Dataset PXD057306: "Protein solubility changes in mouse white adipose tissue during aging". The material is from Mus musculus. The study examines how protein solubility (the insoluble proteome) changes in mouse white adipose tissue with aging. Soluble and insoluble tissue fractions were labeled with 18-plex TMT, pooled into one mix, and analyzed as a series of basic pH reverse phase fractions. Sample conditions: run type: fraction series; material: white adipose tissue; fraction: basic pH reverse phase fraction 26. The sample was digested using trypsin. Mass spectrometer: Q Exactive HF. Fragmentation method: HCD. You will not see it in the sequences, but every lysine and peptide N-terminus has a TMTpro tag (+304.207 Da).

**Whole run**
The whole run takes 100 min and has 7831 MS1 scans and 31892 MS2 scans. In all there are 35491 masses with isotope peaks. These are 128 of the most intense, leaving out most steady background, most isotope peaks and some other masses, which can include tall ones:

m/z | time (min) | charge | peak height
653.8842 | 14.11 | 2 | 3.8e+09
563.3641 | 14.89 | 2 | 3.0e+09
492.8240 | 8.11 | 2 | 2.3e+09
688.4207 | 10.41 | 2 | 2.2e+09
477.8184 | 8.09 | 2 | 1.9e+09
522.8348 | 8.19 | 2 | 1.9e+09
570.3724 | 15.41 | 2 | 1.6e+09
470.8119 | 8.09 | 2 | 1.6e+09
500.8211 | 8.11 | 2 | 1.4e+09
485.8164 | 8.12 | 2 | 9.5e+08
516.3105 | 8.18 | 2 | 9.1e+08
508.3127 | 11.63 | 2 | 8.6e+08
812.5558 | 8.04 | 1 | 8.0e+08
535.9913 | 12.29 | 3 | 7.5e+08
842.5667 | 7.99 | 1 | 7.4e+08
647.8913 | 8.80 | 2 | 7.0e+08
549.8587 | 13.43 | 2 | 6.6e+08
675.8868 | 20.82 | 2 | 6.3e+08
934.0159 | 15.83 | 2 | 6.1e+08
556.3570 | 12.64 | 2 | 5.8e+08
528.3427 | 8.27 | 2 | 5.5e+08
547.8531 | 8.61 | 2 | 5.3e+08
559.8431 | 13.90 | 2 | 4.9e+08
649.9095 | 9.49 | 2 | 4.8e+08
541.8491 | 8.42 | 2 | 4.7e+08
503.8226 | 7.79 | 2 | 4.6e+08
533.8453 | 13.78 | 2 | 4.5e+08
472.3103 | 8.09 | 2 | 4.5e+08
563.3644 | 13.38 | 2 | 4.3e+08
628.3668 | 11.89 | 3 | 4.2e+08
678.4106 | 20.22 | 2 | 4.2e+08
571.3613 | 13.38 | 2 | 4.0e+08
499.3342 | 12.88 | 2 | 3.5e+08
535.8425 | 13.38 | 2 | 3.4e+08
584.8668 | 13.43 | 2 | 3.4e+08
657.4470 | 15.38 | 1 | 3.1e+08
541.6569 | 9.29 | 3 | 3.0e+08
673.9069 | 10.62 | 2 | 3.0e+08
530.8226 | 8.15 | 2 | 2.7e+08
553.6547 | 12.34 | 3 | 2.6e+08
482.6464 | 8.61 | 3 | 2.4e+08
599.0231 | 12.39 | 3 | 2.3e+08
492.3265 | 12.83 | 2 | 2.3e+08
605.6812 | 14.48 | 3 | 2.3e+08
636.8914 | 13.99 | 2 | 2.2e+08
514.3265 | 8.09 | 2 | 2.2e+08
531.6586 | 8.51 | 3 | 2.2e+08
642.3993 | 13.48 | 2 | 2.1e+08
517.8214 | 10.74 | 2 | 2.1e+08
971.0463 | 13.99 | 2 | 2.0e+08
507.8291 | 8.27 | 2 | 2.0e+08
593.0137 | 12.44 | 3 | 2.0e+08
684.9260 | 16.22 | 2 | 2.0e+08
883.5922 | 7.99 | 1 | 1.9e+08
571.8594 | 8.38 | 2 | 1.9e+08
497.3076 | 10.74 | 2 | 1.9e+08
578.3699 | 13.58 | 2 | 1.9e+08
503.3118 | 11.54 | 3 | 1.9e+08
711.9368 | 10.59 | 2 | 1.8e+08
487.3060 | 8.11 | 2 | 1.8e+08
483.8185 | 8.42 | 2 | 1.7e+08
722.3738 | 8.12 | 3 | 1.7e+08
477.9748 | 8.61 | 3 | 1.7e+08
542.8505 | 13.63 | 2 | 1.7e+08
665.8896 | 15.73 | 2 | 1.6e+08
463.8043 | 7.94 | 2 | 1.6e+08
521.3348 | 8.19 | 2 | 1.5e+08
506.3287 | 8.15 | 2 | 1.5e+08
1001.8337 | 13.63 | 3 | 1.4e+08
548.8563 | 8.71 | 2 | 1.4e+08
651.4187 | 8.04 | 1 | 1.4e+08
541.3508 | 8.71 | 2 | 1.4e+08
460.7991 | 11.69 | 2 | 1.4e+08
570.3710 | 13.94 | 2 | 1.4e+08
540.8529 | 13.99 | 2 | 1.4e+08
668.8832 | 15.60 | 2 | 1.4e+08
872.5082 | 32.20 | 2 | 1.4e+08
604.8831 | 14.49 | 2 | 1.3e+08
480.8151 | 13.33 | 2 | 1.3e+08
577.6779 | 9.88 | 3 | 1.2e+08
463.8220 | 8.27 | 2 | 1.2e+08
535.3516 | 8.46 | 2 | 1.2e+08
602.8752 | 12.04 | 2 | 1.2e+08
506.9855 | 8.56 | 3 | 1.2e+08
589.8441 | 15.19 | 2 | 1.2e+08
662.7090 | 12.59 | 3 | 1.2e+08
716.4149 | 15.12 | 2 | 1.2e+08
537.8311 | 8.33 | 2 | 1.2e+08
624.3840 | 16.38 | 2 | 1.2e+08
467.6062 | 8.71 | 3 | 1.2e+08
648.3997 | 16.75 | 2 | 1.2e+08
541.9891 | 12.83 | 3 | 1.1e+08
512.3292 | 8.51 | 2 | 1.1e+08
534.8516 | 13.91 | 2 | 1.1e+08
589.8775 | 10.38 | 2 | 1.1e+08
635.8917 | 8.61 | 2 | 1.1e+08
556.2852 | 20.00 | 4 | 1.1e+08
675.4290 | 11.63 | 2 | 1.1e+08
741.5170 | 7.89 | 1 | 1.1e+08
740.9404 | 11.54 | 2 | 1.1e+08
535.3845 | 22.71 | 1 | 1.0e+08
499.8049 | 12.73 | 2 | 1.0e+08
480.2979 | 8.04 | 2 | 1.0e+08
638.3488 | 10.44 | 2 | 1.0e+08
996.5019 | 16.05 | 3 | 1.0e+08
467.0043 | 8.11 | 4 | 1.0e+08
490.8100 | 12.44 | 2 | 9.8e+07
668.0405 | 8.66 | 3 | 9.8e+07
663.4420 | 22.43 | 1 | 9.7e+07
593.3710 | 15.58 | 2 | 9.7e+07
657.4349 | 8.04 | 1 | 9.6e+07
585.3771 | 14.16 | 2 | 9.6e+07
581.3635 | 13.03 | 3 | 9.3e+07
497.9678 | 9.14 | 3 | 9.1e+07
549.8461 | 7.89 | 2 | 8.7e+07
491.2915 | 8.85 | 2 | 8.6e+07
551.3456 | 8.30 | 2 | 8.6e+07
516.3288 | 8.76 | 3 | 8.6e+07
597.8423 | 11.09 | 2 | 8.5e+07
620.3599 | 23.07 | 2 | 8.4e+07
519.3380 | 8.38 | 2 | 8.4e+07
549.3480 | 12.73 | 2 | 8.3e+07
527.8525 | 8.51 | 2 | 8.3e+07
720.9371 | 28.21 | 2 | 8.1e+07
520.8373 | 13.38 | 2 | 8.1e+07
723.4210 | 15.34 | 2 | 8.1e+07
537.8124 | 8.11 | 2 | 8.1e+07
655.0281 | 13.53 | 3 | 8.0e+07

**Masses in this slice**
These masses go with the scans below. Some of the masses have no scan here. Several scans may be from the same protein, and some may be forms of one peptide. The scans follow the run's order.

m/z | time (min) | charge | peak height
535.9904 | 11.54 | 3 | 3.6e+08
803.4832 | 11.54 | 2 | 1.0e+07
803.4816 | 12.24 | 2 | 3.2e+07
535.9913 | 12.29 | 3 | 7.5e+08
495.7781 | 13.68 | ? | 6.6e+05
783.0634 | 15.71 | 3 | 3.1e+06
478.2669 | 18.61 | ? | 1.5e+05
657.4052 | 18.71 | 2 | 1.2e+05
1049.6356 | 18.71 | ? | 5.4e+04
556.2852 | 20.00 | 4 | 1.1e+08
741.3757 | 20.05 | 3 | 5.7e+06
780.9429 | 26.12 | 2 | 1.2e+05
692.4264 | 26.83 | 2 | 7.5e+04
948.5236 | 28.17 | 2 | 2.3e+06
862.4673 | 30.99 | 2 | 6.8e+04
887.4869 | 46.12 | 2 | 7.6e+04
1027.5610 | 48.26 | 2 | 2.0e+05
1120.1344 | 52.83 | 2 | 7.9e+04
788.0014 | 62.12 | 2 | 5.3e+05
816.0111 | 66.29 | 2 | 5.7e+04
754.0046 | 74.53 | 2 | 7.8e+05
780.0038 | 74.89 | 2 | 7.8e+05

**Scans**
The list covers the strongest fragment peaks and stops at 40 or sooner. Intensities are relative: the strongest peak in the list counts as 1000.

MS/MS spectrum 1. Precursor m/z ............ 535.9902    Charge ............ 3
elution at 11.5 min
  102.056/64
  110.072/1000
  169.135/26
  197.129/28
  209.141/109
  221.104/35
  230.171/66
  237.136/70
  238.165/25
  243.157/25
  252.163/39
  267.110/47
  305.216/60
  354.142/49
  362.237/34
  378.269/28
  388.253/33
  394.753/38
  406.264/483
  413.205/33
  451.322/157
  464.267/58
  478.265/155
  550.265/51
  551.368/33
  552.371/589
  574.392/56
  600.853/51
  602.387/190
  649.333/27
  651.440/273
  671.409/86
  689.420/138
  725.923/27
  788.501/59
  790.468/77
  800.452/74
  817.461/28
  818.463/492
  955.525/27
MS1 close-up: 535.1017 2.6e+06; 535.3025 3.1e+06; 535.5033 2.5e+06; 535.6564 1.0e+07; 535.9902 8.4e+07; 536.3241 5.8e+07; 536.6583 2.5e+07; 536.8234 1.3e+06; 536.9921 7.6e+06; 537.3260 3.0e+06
What each peak is: 451.322 (y1 +K); 552.371 (y2 +T); 651.440 (y3 +V); 788.501 (y4 +H); 394.753 (y4++); 600.853 (y8++); 406.264 (b1 +T); 602.387 (b3 +PV); 689.420 (b4 +S); 818.463 (b5 +E); 955.525 (b6 +H); 478.265 (b6++); 671.409 (b4-H2O); 800.452 (b5-H2O); 378.269 (a1); 574.392 (a3); 790.468 (a5); 169.135 (int(PV-CO)); 197.129 (int(PV)); 209.141 (int(HV-CO)); 237.136 (int(HV)); 267.110 (int(EH)); 354.142 (int(SEH)); 413.205 (int(PVSE)); 550.265 (int(PVSEH)); 649.333 (int(PVSEHV)); 102.056 (immonium E); 110.072 (immonium H); 305.216 (cleaved tag)
Interpretation: TPVSEHVTK
Certainty: high
From: Albumin (Alb, P07724)

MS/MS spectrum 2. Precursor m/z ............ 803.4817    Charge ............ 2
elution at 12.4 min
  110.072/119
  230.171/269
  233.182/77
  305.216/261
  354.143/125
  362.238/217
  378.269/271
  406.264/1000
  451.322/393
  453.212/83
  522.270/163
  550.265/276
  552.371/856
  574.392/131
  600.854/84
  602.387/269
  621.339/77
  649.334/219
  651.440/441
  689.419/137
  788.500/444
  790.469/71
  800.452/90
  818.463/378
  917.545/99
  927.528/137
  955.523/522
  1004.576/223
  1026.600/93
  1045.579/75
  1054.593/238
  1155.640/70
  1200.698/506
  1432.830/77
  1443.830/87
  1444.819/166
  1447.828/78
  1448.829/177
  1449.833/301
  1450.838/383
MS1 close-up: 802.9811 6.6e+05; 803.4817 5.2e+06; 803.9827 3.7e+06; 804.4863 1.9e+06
The same neutral mass as scan 1, at another charge. Recurring here: that scan's b4, b5, b6, y1, y2, y3, y4 and y8++.
What each peak is: 451.322 (y1 +K); 552.371 (y2 +T); 651.440 (y3 +V); 788.500 (y4 +H); 917.545 (y5 +E); 1004.576 (y6 +S); 1200.698 (y8 +PV); 600.854 (y8++); 406.264 (b1 +T); 602.387 (b3 +PV); 689.419 (b4 +S); 818.463 (b5 +E); 955.523 (b6 +H); 1054.593 (b7 +V); 1155.640 (b8 +T); 800.452 (b5-H2O); 378.269 (a1); 574.392 (a3); 790.469 (a5); 927.528 (a6); 1026.600 (a7); 354.143 (int(SEH)); 453.212 (int(VSEH)); 550.265 (int(PVSEH)); 649.334 (int(PVSEHV)); 110.072 (immonium H); 305.216 (cleaved tag)
Interpretation: TPVSEHVTK
Certainty: high
From: Albumin (Alb, P07724)

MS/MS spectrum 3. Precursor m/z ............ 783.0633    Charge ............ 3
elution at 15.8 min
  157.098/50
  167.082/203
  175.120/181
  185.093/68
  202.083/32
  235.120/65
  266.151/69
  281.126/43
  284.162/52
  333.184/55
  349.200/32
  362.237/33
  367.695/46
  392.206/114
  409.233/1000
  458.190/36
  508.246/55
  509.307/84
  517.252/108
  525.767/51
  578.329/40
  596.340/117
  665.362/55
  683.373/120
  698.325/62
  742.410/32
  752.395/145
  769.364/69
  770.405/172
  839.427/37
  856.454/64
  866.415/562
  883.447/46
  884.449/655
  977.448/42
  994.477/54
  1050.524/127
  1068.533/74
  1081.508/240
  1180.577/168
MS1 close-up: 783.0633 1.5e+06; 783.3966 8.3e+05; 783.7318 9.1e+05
What each peak is: 175.120 (y1 +R); 409.233 (y3 +PH); 698.325 (y6 +SSD); 769.364 (y7 +A); 866.415 (y8 +P); 994.477 (y9 +Q); 1081.508 (y10 +S); 1180.577 (y11 +V); 362.237 (b1 +G); 509.307 (b2 +F); 596.340 (b3 +S); 683.373 (b4 +S); 770.405 (b5 +S); 884.449 (b6 +N); 1068.533 (b8 +PS); 392.206 (y3-NH3); 977.448 (y9-NH3); 578.329 (b3-H2O); 665.362 (b4-H2O); 752.395 (b5-H2O); 1050.524 (b8-H2O); 742.410 (a5); 856.454 (a6); 157.098 (int(PS-CO)); 167.082 (int(PS-H2O)); 185.093 (int(PS)); 202.083 (int(SN)); 235.120 (int(PH)); 266.151 (int(PSV-H2O)); 284.162 (int(PSV)); 458.190 (int(PASSD))
Interpretation: GFSSSNPSVVSQPASSDPHR
Certainty: high
From: Disabled homolog 2 (Dab2, P98078)

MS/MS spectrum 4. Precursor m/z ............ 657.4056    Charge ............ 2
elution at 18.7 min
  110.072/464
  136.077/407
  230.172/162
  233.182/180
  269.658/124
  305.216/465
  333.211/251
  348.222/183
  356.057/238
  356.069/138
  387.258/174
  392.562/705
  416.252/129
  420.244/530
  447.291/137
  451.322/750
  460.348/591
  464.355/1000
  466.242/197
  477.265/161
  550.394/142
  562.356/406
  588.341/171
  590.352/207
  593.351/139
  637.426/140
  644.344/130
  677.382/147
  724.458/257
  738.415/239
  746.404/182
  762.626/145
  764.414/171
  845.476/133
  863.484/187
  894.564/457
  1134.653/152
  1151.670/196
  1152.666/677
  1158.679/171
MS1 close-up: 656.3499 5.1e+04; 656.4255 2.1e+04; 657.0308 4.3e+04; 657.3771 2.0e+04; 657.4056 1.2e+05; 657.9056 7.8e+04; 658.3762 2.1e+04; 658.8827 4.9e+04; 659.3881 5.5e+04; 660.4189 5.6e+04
What each peak is: 451.322 (y1 +K); 550.394 (y2 +V); 637.426 (y3 +S); 724.458 (y4 +S); 894.564 (y6 +GI); 420.244 (b1 +D); 477.265 (b2 +G); 590.352 (b3 +I); 677.382 (b4 +S); 764.414 (b5 +S); 863.484 (b6 +V); 746.404 (b5-H2O); 845.476 (b6-H2O); 562.356 (a3); 305.216 (cleaved tag)
Interpretation: DGISSVK
Certainty: high
From: WD repeat domain-containing protein 83 (Wdr83, Q9DAJ4) (or a close relative)

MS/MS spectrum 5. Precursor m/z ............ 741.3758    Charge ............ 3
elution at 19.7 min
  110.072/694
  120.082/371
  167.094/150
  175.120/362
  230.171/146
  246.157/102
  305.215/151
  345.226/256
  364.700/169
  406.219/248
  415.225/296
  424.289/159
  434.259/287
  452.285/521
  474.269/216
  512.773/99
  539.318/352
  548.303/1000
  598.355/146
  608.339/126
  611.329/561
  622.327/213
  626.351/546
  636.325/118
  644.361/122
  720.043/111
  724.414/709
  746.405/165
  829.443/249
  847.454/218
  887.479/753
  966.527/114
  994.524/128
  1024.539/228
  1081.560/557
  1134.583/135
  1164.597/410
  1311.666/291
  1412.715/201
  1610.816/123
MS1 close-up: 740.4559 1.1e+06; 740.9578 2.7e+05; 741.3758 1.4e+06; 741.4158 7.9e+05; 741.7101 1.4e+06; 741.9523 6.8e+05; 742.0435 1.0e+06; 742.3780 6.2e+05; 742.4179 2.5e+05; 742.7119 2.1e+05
What each peak is: 175.120 (y1 +R); 246.157 (y2 +A); 345.226 (y3 +V); 474.269 (y4 +E); 611.329 (y5 +H); 724.414 (y6 +L); 887.479 (y7 +Y); 1024.539 (y8 +H); 512.773 (y8++); 1081.560 (y9 +G); 434.259 (b1 +E); 548.303 (b2 +N); 746.405 (b4 +PT); 847.454 (b5 +T); 994.524 (b6 +F); 1164.597 (y10-CH4SO); 1311.666 (y11-CH4SO); 1412.715 (y12-CH4SO); 1610.816 (y14-CH4SO); 829.443 (b5-H2O); 1134.583 (b8-CH4SO); 966.527 (a6); 720.043 (precursor-CH4SO+++); 110.072 (immonium H); 120.082 (immonium F); 305.215 (cleaved tag)
Interpretation: ENPTTFM[Oxidation]GHYLHEVAR
Certainty: high
From: Albumin (Alb, P07724)

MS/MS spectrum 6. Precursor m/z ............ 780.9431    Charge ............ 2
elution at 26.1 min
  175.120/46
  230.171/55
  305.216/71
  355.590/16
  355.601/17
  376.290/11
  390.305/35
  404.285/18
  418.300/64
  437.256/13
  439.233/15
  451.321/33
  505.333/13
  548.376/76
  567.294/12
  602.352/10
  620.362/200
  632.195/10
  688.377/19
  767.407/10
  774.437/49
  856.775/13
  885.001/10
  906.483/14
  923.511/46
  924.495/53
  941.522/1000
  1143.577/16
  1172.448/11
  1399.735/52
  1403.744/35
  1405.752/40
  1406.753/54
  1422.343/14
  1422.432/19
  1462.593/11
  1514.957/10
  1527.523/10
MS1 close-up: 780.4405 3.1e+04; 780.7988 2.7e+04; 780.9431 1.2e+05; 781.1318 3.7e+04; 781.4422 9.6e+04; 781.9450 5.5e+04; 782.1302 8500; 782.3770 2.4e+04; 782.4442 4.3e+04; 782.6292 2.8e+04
What each peak is: 175.120 (y1 +R); 688.377 (y7); 941.522 (y10 +PGV); 1143.577 (y12 +SD); 418.300 (b1 +L); 505.333 (b2 +S); 620.362 (b3 +D); 774.437 (b5 +PG); 923.511 (y10-H2O); 924.495 (y10-NH3); 602.352 (b3-H2O); 390.305 (a1); 439.233 (int(PGVGQ)); 305.216 (cleaved tag)
Interpretation: LSDPGVGQGALSR
Certainty: high
From: Non-receptor tyrosine-protein kinase TYK2 (Tyk2, Q9R117)

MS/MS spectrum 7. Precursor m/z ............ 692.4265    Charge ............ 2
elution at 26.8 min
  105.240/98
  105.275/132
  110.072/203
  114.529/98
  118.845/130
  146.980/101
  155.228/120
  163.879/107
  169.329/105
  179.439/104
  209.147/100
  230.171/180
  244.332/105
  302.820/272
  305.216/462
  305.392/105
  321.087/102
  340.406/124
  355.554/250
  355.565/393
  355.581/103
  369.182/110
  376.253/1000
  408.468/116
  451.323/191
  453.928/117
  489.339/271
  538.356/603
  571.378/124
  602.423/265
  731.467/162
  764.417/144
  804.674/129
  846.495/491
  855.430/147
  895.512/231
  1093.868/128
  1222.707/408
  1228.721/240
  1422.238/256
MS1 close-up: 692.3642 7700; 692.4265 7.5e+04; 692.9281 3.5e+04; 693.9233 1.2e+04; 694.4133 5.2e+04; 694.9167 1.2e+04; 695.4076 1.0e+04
What each peak is: 451.323 (y1 +K); 538.356 (y2 +S); 895.512 (y5 +LED); 376.253 (b1 +A); 489.339 (b2 +I); 602.423 (b3 +L); 731.467 (b4 +E); 846.495 (b5 +D); 764.417 (y4-H2O); 305.216 (cleaved tag)
Interpretation: AILEDSK
Certainty: fairly high
Also possible: ALIEDSK [very low]
The sequence fits with Ile and with Leu.
From: Non-receptor tyrosine-protein kinase TYK2 (Tyk2, Q9R117) (or a close relative)

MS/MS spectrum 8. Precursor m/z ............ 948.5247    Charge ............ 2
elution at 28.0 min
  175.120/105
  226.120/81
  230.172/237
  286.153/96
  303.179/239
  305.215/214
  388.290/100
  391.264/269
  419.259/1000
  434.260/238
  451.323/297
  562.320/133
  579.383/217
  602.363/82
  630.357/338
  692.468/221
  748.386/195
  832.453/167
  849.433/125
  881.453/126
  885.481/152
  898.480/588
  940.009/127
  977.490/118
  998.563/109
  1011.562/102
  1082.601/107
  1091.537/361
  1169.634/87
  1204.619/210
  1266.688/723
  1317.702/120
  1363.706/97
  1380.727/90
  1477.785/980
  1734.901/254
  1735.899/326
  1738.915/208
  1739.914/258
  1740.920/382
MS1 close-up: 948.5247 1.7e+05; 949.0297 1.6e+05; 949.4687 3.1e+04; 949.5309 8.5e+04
What each peak is: 175.120 (y1 +R); 303.179 (y2 +Q); 898.480 (y7); 1011.562 (y8 +L); 1082.601 (y9 +A); 1169.634 (y10 +S); 1266.688 (y11 +P); 1380.727 (y12 +N); 1477.785 (y13 +P); 419.259 (b1 +N); 630.357 (b3 +PN); 885.481 (b6 +PSA); 998.563 (b7 +L); 286.153 (y2-NH3); 881.453 (y7-NH3); 1363.706 (y12-NH3); 391.264 (a1); 602.363 (a3); 940.009 (precursor-NH3++); 226.120 (int(PQ)); 305.215 (cleaved tag)
Interpretation: NPNPSALPQLQEQR
Certainty: high
From: Alpha-2-antiplasmin (Serpinf2, Q61247)

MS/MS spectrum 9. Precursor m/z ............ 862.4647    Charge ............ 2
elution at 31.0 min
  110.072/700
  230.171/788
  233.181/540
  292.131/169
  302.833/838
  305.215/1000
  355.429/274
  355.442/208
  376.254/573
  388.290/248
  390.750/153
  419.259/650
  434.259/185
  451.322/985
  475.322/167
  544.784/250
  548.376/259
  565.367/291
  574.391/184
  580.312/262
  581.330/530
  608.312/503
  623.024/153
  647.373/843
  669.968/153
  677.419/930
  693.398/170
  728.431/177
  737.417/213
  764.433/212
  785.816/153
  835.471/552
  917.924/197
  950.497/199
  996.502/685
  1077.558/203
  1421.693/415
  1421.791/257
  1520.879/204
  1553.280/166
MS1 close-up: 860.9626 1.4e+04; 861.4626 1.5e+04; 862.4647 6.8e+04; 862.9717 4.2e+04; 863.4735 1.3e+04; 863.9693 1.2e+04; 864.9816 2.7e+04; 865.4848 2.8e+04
What each peak is: 451.322 (y1 +K); 565.367 (y2 +N); 728.431 (y3 +Y); 1077.558 (y6 +AYD); 419.259 (b1 +N); 647.373 (b3 +LD); 996.502 (b6 +AYD); 305.215 (cleaved tag)
Interpretation: NLDAYDYNK
Certainty: high
From: tRNA endonuclease ANKZF1 (Ankzf1, Q80UU1)

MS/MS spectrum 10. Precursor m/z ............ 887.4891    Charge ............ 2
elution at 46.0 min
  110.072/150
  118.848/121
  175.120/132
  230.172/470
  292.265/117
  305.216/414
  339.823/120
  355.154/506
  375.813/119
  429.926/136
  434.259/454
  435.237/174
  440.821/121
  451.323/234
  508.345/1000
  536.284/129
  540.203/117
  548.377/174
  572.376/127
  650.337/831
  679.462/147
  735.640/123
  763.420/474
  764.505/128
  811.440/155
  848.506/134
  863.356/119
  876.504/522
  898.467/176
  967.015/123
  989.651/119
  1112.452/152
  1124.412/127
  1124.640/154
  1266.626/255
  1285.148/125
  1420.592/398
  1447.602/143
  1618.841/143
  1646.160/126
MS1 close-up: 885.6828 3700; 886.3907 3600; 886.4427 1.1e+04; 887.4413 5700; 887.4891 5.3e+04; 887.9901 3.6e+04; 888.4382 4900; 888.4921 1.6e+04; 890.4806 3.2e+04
What each peak is: 451.323 (y1 +K); 508.345 (y2 +G); 811.440 (y5 +GMD); 898.467 (y6 +S); 1124.640 (y8 +LL); 434.259 (b1 +E); 650.337 (b3 +TD); 763.420 (b4 +L); 876.504 (b5 +L); 1266.626 (b9); 848.506 (a5); 305.216 (cleaved tag)
Interpretation: ETDLLSGMDGK
Certainty: high
From: Phospholipid-transporting ATPase ABCA1 (Abca1, P41233)

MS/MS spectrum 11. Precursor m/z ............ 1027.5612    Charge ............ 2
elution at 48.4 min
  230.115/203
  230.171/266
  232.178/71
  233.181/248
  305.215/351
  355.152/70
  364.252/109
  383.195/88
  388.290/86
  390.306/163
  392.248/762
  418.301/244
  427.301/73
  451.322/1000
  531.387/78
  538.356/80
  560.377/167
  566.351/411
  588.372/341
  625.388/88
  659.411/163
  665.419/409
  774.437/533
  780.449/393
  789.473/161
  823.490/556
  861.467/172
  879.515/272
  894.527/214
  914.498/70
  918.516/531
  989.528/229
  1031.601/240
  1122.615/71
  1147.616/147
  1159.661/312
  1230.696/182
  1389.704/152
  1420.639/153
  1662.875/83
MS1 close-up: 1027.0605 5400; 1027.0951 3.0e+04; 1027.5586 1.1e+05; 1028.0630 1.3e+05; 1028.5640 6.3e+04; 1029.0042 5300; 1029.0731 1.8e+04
What each peak is: 451.322 (y1 +K); 566.351 (y2 +D); 665.419 (y3 +V); 780.449 (y4 +D); 879.515 (y5 +V); 1122.615 (y7 +GW); 1662.875 (y13); 392.248 (b1 +S); 588.372 (b3 +PV); 659.411 (b4 +A); 774.437 (b5 +D); 861.467 (b6 +S); 989.528 (b8 +AG); 1389.704 (b11 +WVD); 914.498 (b7-H2O); 364.252 (a1); 560.377 (a3); 383.195 (int(PVAD)); 305.215 (cleaved tag)
Interpretation: SPVADSAGWVDVDK
Certainty: high
From: Sulfide:quinone oxidoreductase, mitochondrial (Sqor, Q9R112)

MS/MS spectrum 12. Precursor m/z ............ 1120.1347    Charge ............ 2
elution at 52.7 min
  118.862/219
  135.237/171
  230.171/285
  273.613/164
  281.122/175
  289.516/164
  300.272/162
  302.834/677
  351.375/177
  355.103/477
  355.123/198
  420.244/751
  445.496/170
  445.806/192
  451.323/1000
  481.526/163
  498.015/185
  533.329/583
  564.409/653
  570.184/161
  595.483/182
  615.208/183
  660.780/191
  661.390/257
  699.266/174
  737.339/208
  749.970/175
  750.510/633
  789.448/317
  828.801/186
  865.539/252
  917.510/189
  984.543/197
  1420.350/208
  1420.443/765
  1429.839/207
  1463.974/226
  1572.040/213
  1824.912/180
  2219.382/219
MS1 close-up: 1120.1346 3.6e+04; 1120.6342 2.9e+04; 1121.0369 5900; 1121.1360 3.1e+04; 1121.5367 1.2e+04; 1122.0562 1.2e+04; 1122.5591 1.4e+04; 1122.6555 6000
What each peak is: 451.323 (y1 +K); 564.409 (y2 +L); 750.510 (y4 +SV); 865.539 (y5 +D); 420.244 (b1 +D); 533.329 (b2 +L); 661.390 (b3 +Q); 789.448 (b4 +Q); 917.510 (b5 +Q)
Interpretation: DLQQQSEQLDSVLK
Certainty: high
From: Synaptosomal-associated protein 47 (Snap47, Q8R570)

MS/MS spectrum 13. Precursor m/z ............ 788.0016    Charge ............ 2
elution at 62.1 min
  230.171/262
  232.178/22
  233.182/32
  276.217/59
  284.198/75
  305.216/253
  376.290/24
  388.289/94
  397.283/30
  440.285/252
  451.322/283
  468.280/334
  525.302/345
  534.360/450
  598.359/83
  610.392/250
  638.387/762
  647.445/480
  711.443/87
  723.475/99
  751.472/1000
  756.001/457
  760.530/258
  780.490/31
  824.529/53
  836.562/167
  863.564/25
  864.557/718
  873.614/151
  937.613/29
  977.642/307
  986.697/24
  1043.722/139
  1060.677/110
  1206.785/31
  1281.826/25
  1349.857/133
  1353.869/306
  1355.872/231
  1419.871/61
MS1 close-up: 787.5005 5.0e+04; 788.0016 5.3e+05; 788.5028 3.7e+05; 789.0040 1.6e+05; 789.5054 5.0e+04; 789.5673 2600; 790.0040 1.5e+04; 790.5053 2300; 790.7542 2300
What each peak is: 451.322 (y1 +K); 598.359 (y2 +M[Oxidation]); 711.443 (y3 +L); 824.529 (y4 +I); 937.613 (y5 +L); 468.280 (b1 +Y); 525.302 (b2 +G); 638.387 (b3 +L); 751.472 (b4 +L); 864.557 (b5 +I); 977.642 (b6 +L); 534.360 (y2-CH4SO); 647.445 (y3-CH4SO); 760.530 (y4-CH4SO); 873.614 (y5-CH4SO); 986.697 (y6-CH4SO); 1043.722 (y7-CH4SO); 1060.677 (b7-CH4SO); 440.285 (a1); 610.392 (a3); 723.475 (a4); 836.562 (a5); 756.001 (precursor-CH4SO++); 284.198 (int(GLL)); 397.283 (int(GLLI)); 305.216 (cleaved tag)
Interpretation: YGLLILM[Oxidation]K
Certainty: high
From: Cytochrome P450 2E1 (Cyp2e1, Q05421)

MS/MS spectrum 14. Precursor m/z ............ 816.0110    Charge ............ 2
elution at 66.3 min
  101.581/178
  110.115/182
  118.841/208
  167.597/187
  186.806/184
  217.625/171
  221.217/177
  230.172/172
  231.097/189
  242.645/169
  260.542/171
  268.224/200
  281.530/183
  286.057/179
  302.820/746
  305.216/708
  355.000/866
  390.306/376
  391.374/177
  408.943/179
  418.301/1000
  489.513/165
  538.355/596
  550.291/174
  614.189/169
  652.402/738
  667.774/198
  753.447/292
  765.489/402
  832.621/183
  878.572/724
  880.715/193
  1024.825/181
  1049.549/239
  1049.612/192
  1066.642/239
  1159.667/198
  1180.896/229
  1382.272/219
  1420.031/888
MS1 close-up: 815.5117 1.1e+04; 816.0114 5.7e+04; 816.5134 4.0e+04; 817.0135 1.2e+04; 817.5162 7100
What each peak is: 538.355 (y2 +SK); 753.447 (y4 +SQ); 1066.642 (y7 +SIL); 418.301 (b1 +I); 652.402 (b3 +FS); 765.489 (b4 +I); 878.572 (b5 +L); 390.306 (a1); 305.216 (cleaved tag)
Interpretation: IFSILSQSK
Certainty: high
From: Phospholipid-transporting ATPase ABCA1 (Abca1, P41233)

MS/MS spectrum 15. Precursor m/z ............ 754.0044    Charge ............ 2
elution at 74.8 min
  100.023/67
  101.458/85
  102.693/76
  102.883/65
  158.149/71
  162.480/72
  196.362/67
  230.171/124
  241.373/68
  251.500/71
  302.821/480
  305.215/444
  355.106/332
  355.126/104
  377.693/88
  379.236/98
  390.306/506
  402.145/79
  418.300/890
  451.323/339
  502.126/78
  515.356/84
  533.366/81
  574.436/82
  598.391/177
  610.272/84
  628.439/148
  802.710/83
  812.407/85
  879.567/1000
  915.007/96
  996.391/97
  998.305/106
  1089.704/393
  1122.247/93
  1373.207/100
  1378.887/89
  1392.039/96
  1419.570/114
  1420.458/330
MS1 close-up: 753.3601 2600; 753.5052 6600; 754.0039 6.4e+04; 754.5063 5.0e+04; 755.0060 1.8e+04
What each peak is: 451.323 (y1 +K); 598.391 (y2 +F); 879.567 (y5 +PAL); 1089.704 (y7 +PL); 418.300 (b1 +L); 515.356 (b2 +P); 628.439 (b3 +L); 390.306 (a1); 379.236 (int(PLPA)); 305.215 (cleaved tag)
Interpretation: LPLPALFK
Certainty: fairly high
From: Alpha-2-antiplasmin (Serpinf2, Q61247)

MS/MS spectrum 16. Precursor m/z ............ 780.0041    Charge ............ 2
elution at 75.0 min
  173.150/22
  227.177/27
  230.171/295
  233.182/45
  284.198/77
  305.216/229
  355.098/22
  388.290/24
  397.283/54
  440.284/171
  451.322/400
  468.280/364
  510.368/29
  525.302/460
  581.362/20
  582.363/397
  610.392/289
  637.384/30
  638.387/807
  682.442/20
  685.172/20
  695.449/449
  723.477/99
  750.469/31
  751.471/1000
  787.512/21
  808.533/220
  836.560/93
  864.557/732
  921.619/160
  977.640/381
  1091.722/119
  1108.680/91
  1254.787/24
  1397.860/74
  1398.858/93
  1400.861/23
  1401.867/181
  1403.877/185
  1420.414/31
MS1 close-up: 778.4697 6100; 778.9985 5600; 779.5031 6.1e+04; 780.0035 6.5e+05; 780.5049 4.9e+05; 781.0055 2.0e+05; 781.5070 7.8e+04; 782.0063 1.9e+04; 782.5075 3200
Relative to scan 13, the neutral mass is about 16.00 Da lighter. Shared peaks include that scan's b1, b2, b3, b4, b5, b6 and y1. Shifted by that mass: that scan's y2 to 582.363, y3 to 695.449, y4 to 808.533, y5 to 921.619.
What each peak is: 451.322 (y1 +K); 582.363 (y2 +M); 695.449 (y3 +L); 808.533 (y4 +I); 921.619 (y5 +L); 1091.722 (y7 +GL); 468.280 (b1 +Y); 525.302 (b2 +G); 638.387 (b3 +L); 751.471 (b4 +L); 864.557 (b5 +I); 977.640 (b6 +L); 1108.680 (b7 +M); 440.284 (a1); 610.392 (a3); 723.477 (a4); 836.560 (a5); 227.177 (int(LL)); 284.198 (int(GLL)); 397.283 (int(GLLI)); 305.216 (cleaved tag)
Interpretation: YGLLILMK
Certainty: high
From: Cytochrome P450 2E1 (Cyp2e1, Q05421)

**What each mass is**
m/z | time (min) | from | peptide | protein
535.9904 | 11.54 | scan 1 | TPVSEHVTK | Alb
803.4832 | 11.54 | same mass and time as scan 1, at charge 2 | TPVSEHVTK | Alb
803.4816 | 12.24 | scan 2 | TPVSEHVTK | Alb
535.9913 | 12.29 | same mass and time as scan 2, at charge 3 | TPVSEHVTK | Alb
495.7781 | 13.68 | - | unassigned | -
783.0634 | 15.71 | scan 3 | GFSSSNPSVVSQPASSDPHR | Dab2
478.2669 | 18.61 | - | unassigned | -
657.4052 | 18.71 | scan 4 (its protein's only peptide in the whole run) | DGISSVK | Wdr83 (or a close relative) (rests on one peptide)
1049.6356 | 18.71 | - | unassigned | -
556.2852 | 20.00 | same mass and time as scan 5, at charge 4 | ENPTTFM[Oxidation]GHYLHEVAR | Alb
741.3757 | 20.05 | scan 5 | ENPTTFM[Oxidation]GHYLHEVAR | Alb
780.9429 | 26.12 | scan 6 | LSDPGVGQGALSR | Tyk2
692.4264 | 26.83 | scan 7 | AILEDSK | Tyk2 (or a close relative)
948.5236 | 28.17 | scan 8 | NPNPSALPQLQEQR | Serpinf2
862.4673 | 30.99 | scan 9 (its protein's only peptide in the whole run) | NLDAYDYNK | Ankzf1 (rests on one peptide)
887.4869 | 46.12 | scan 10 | ETDLLSGMDGK | Abca1
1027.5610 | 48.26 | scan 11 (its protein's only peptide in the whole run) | SPVADSAGWVDVDK | Sqor (rests on one peptide)
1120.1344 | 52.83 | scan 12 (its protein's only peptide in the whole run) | DLQQQSEQLDSVLK | Snap47 (rests on one peptide)
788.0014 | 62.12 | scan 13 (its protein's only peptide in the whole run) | YGLLILM[Oxidation]K | Cyp2e1 (rests on one peptide)
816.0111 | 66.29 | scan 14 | IFSILSQSK | Abca1
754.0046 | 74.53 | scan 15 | LPLPALFK | Serpinf2
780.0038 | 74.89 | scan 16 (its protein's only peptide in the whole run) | YGLLILMK | Cyp2e1 (rests on one peptide)

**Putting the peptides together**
- Scans 1, 2 and 5: 2 peptides of Albumin (Alb, P07724). These scans cover residues 153-168 and 491-499 of its 608 residues.
- Scans 6 and 7: 2 peptides of Non-receptor tyrosine-protein kinase TYK2 (Tyk2, Q9R117). These scans cover residues 12-18 and 754-766 of its 1184 residues. 1 of the peptides could also come from a close relative.
- Scans 8 and 15: 2 peptides of Alpha-2-antiplasmin (Serpinf2, Q61247). These scans cover residues 44-51 and 435-448 of its 491 residues.
- Scans 10 and 14: 2 peptides of Phospholipid-transporting ATPase ABCA1 (Abca1, P41233). These scans cover residues 1304-1314 and 2190-2198 of its 2261 residues.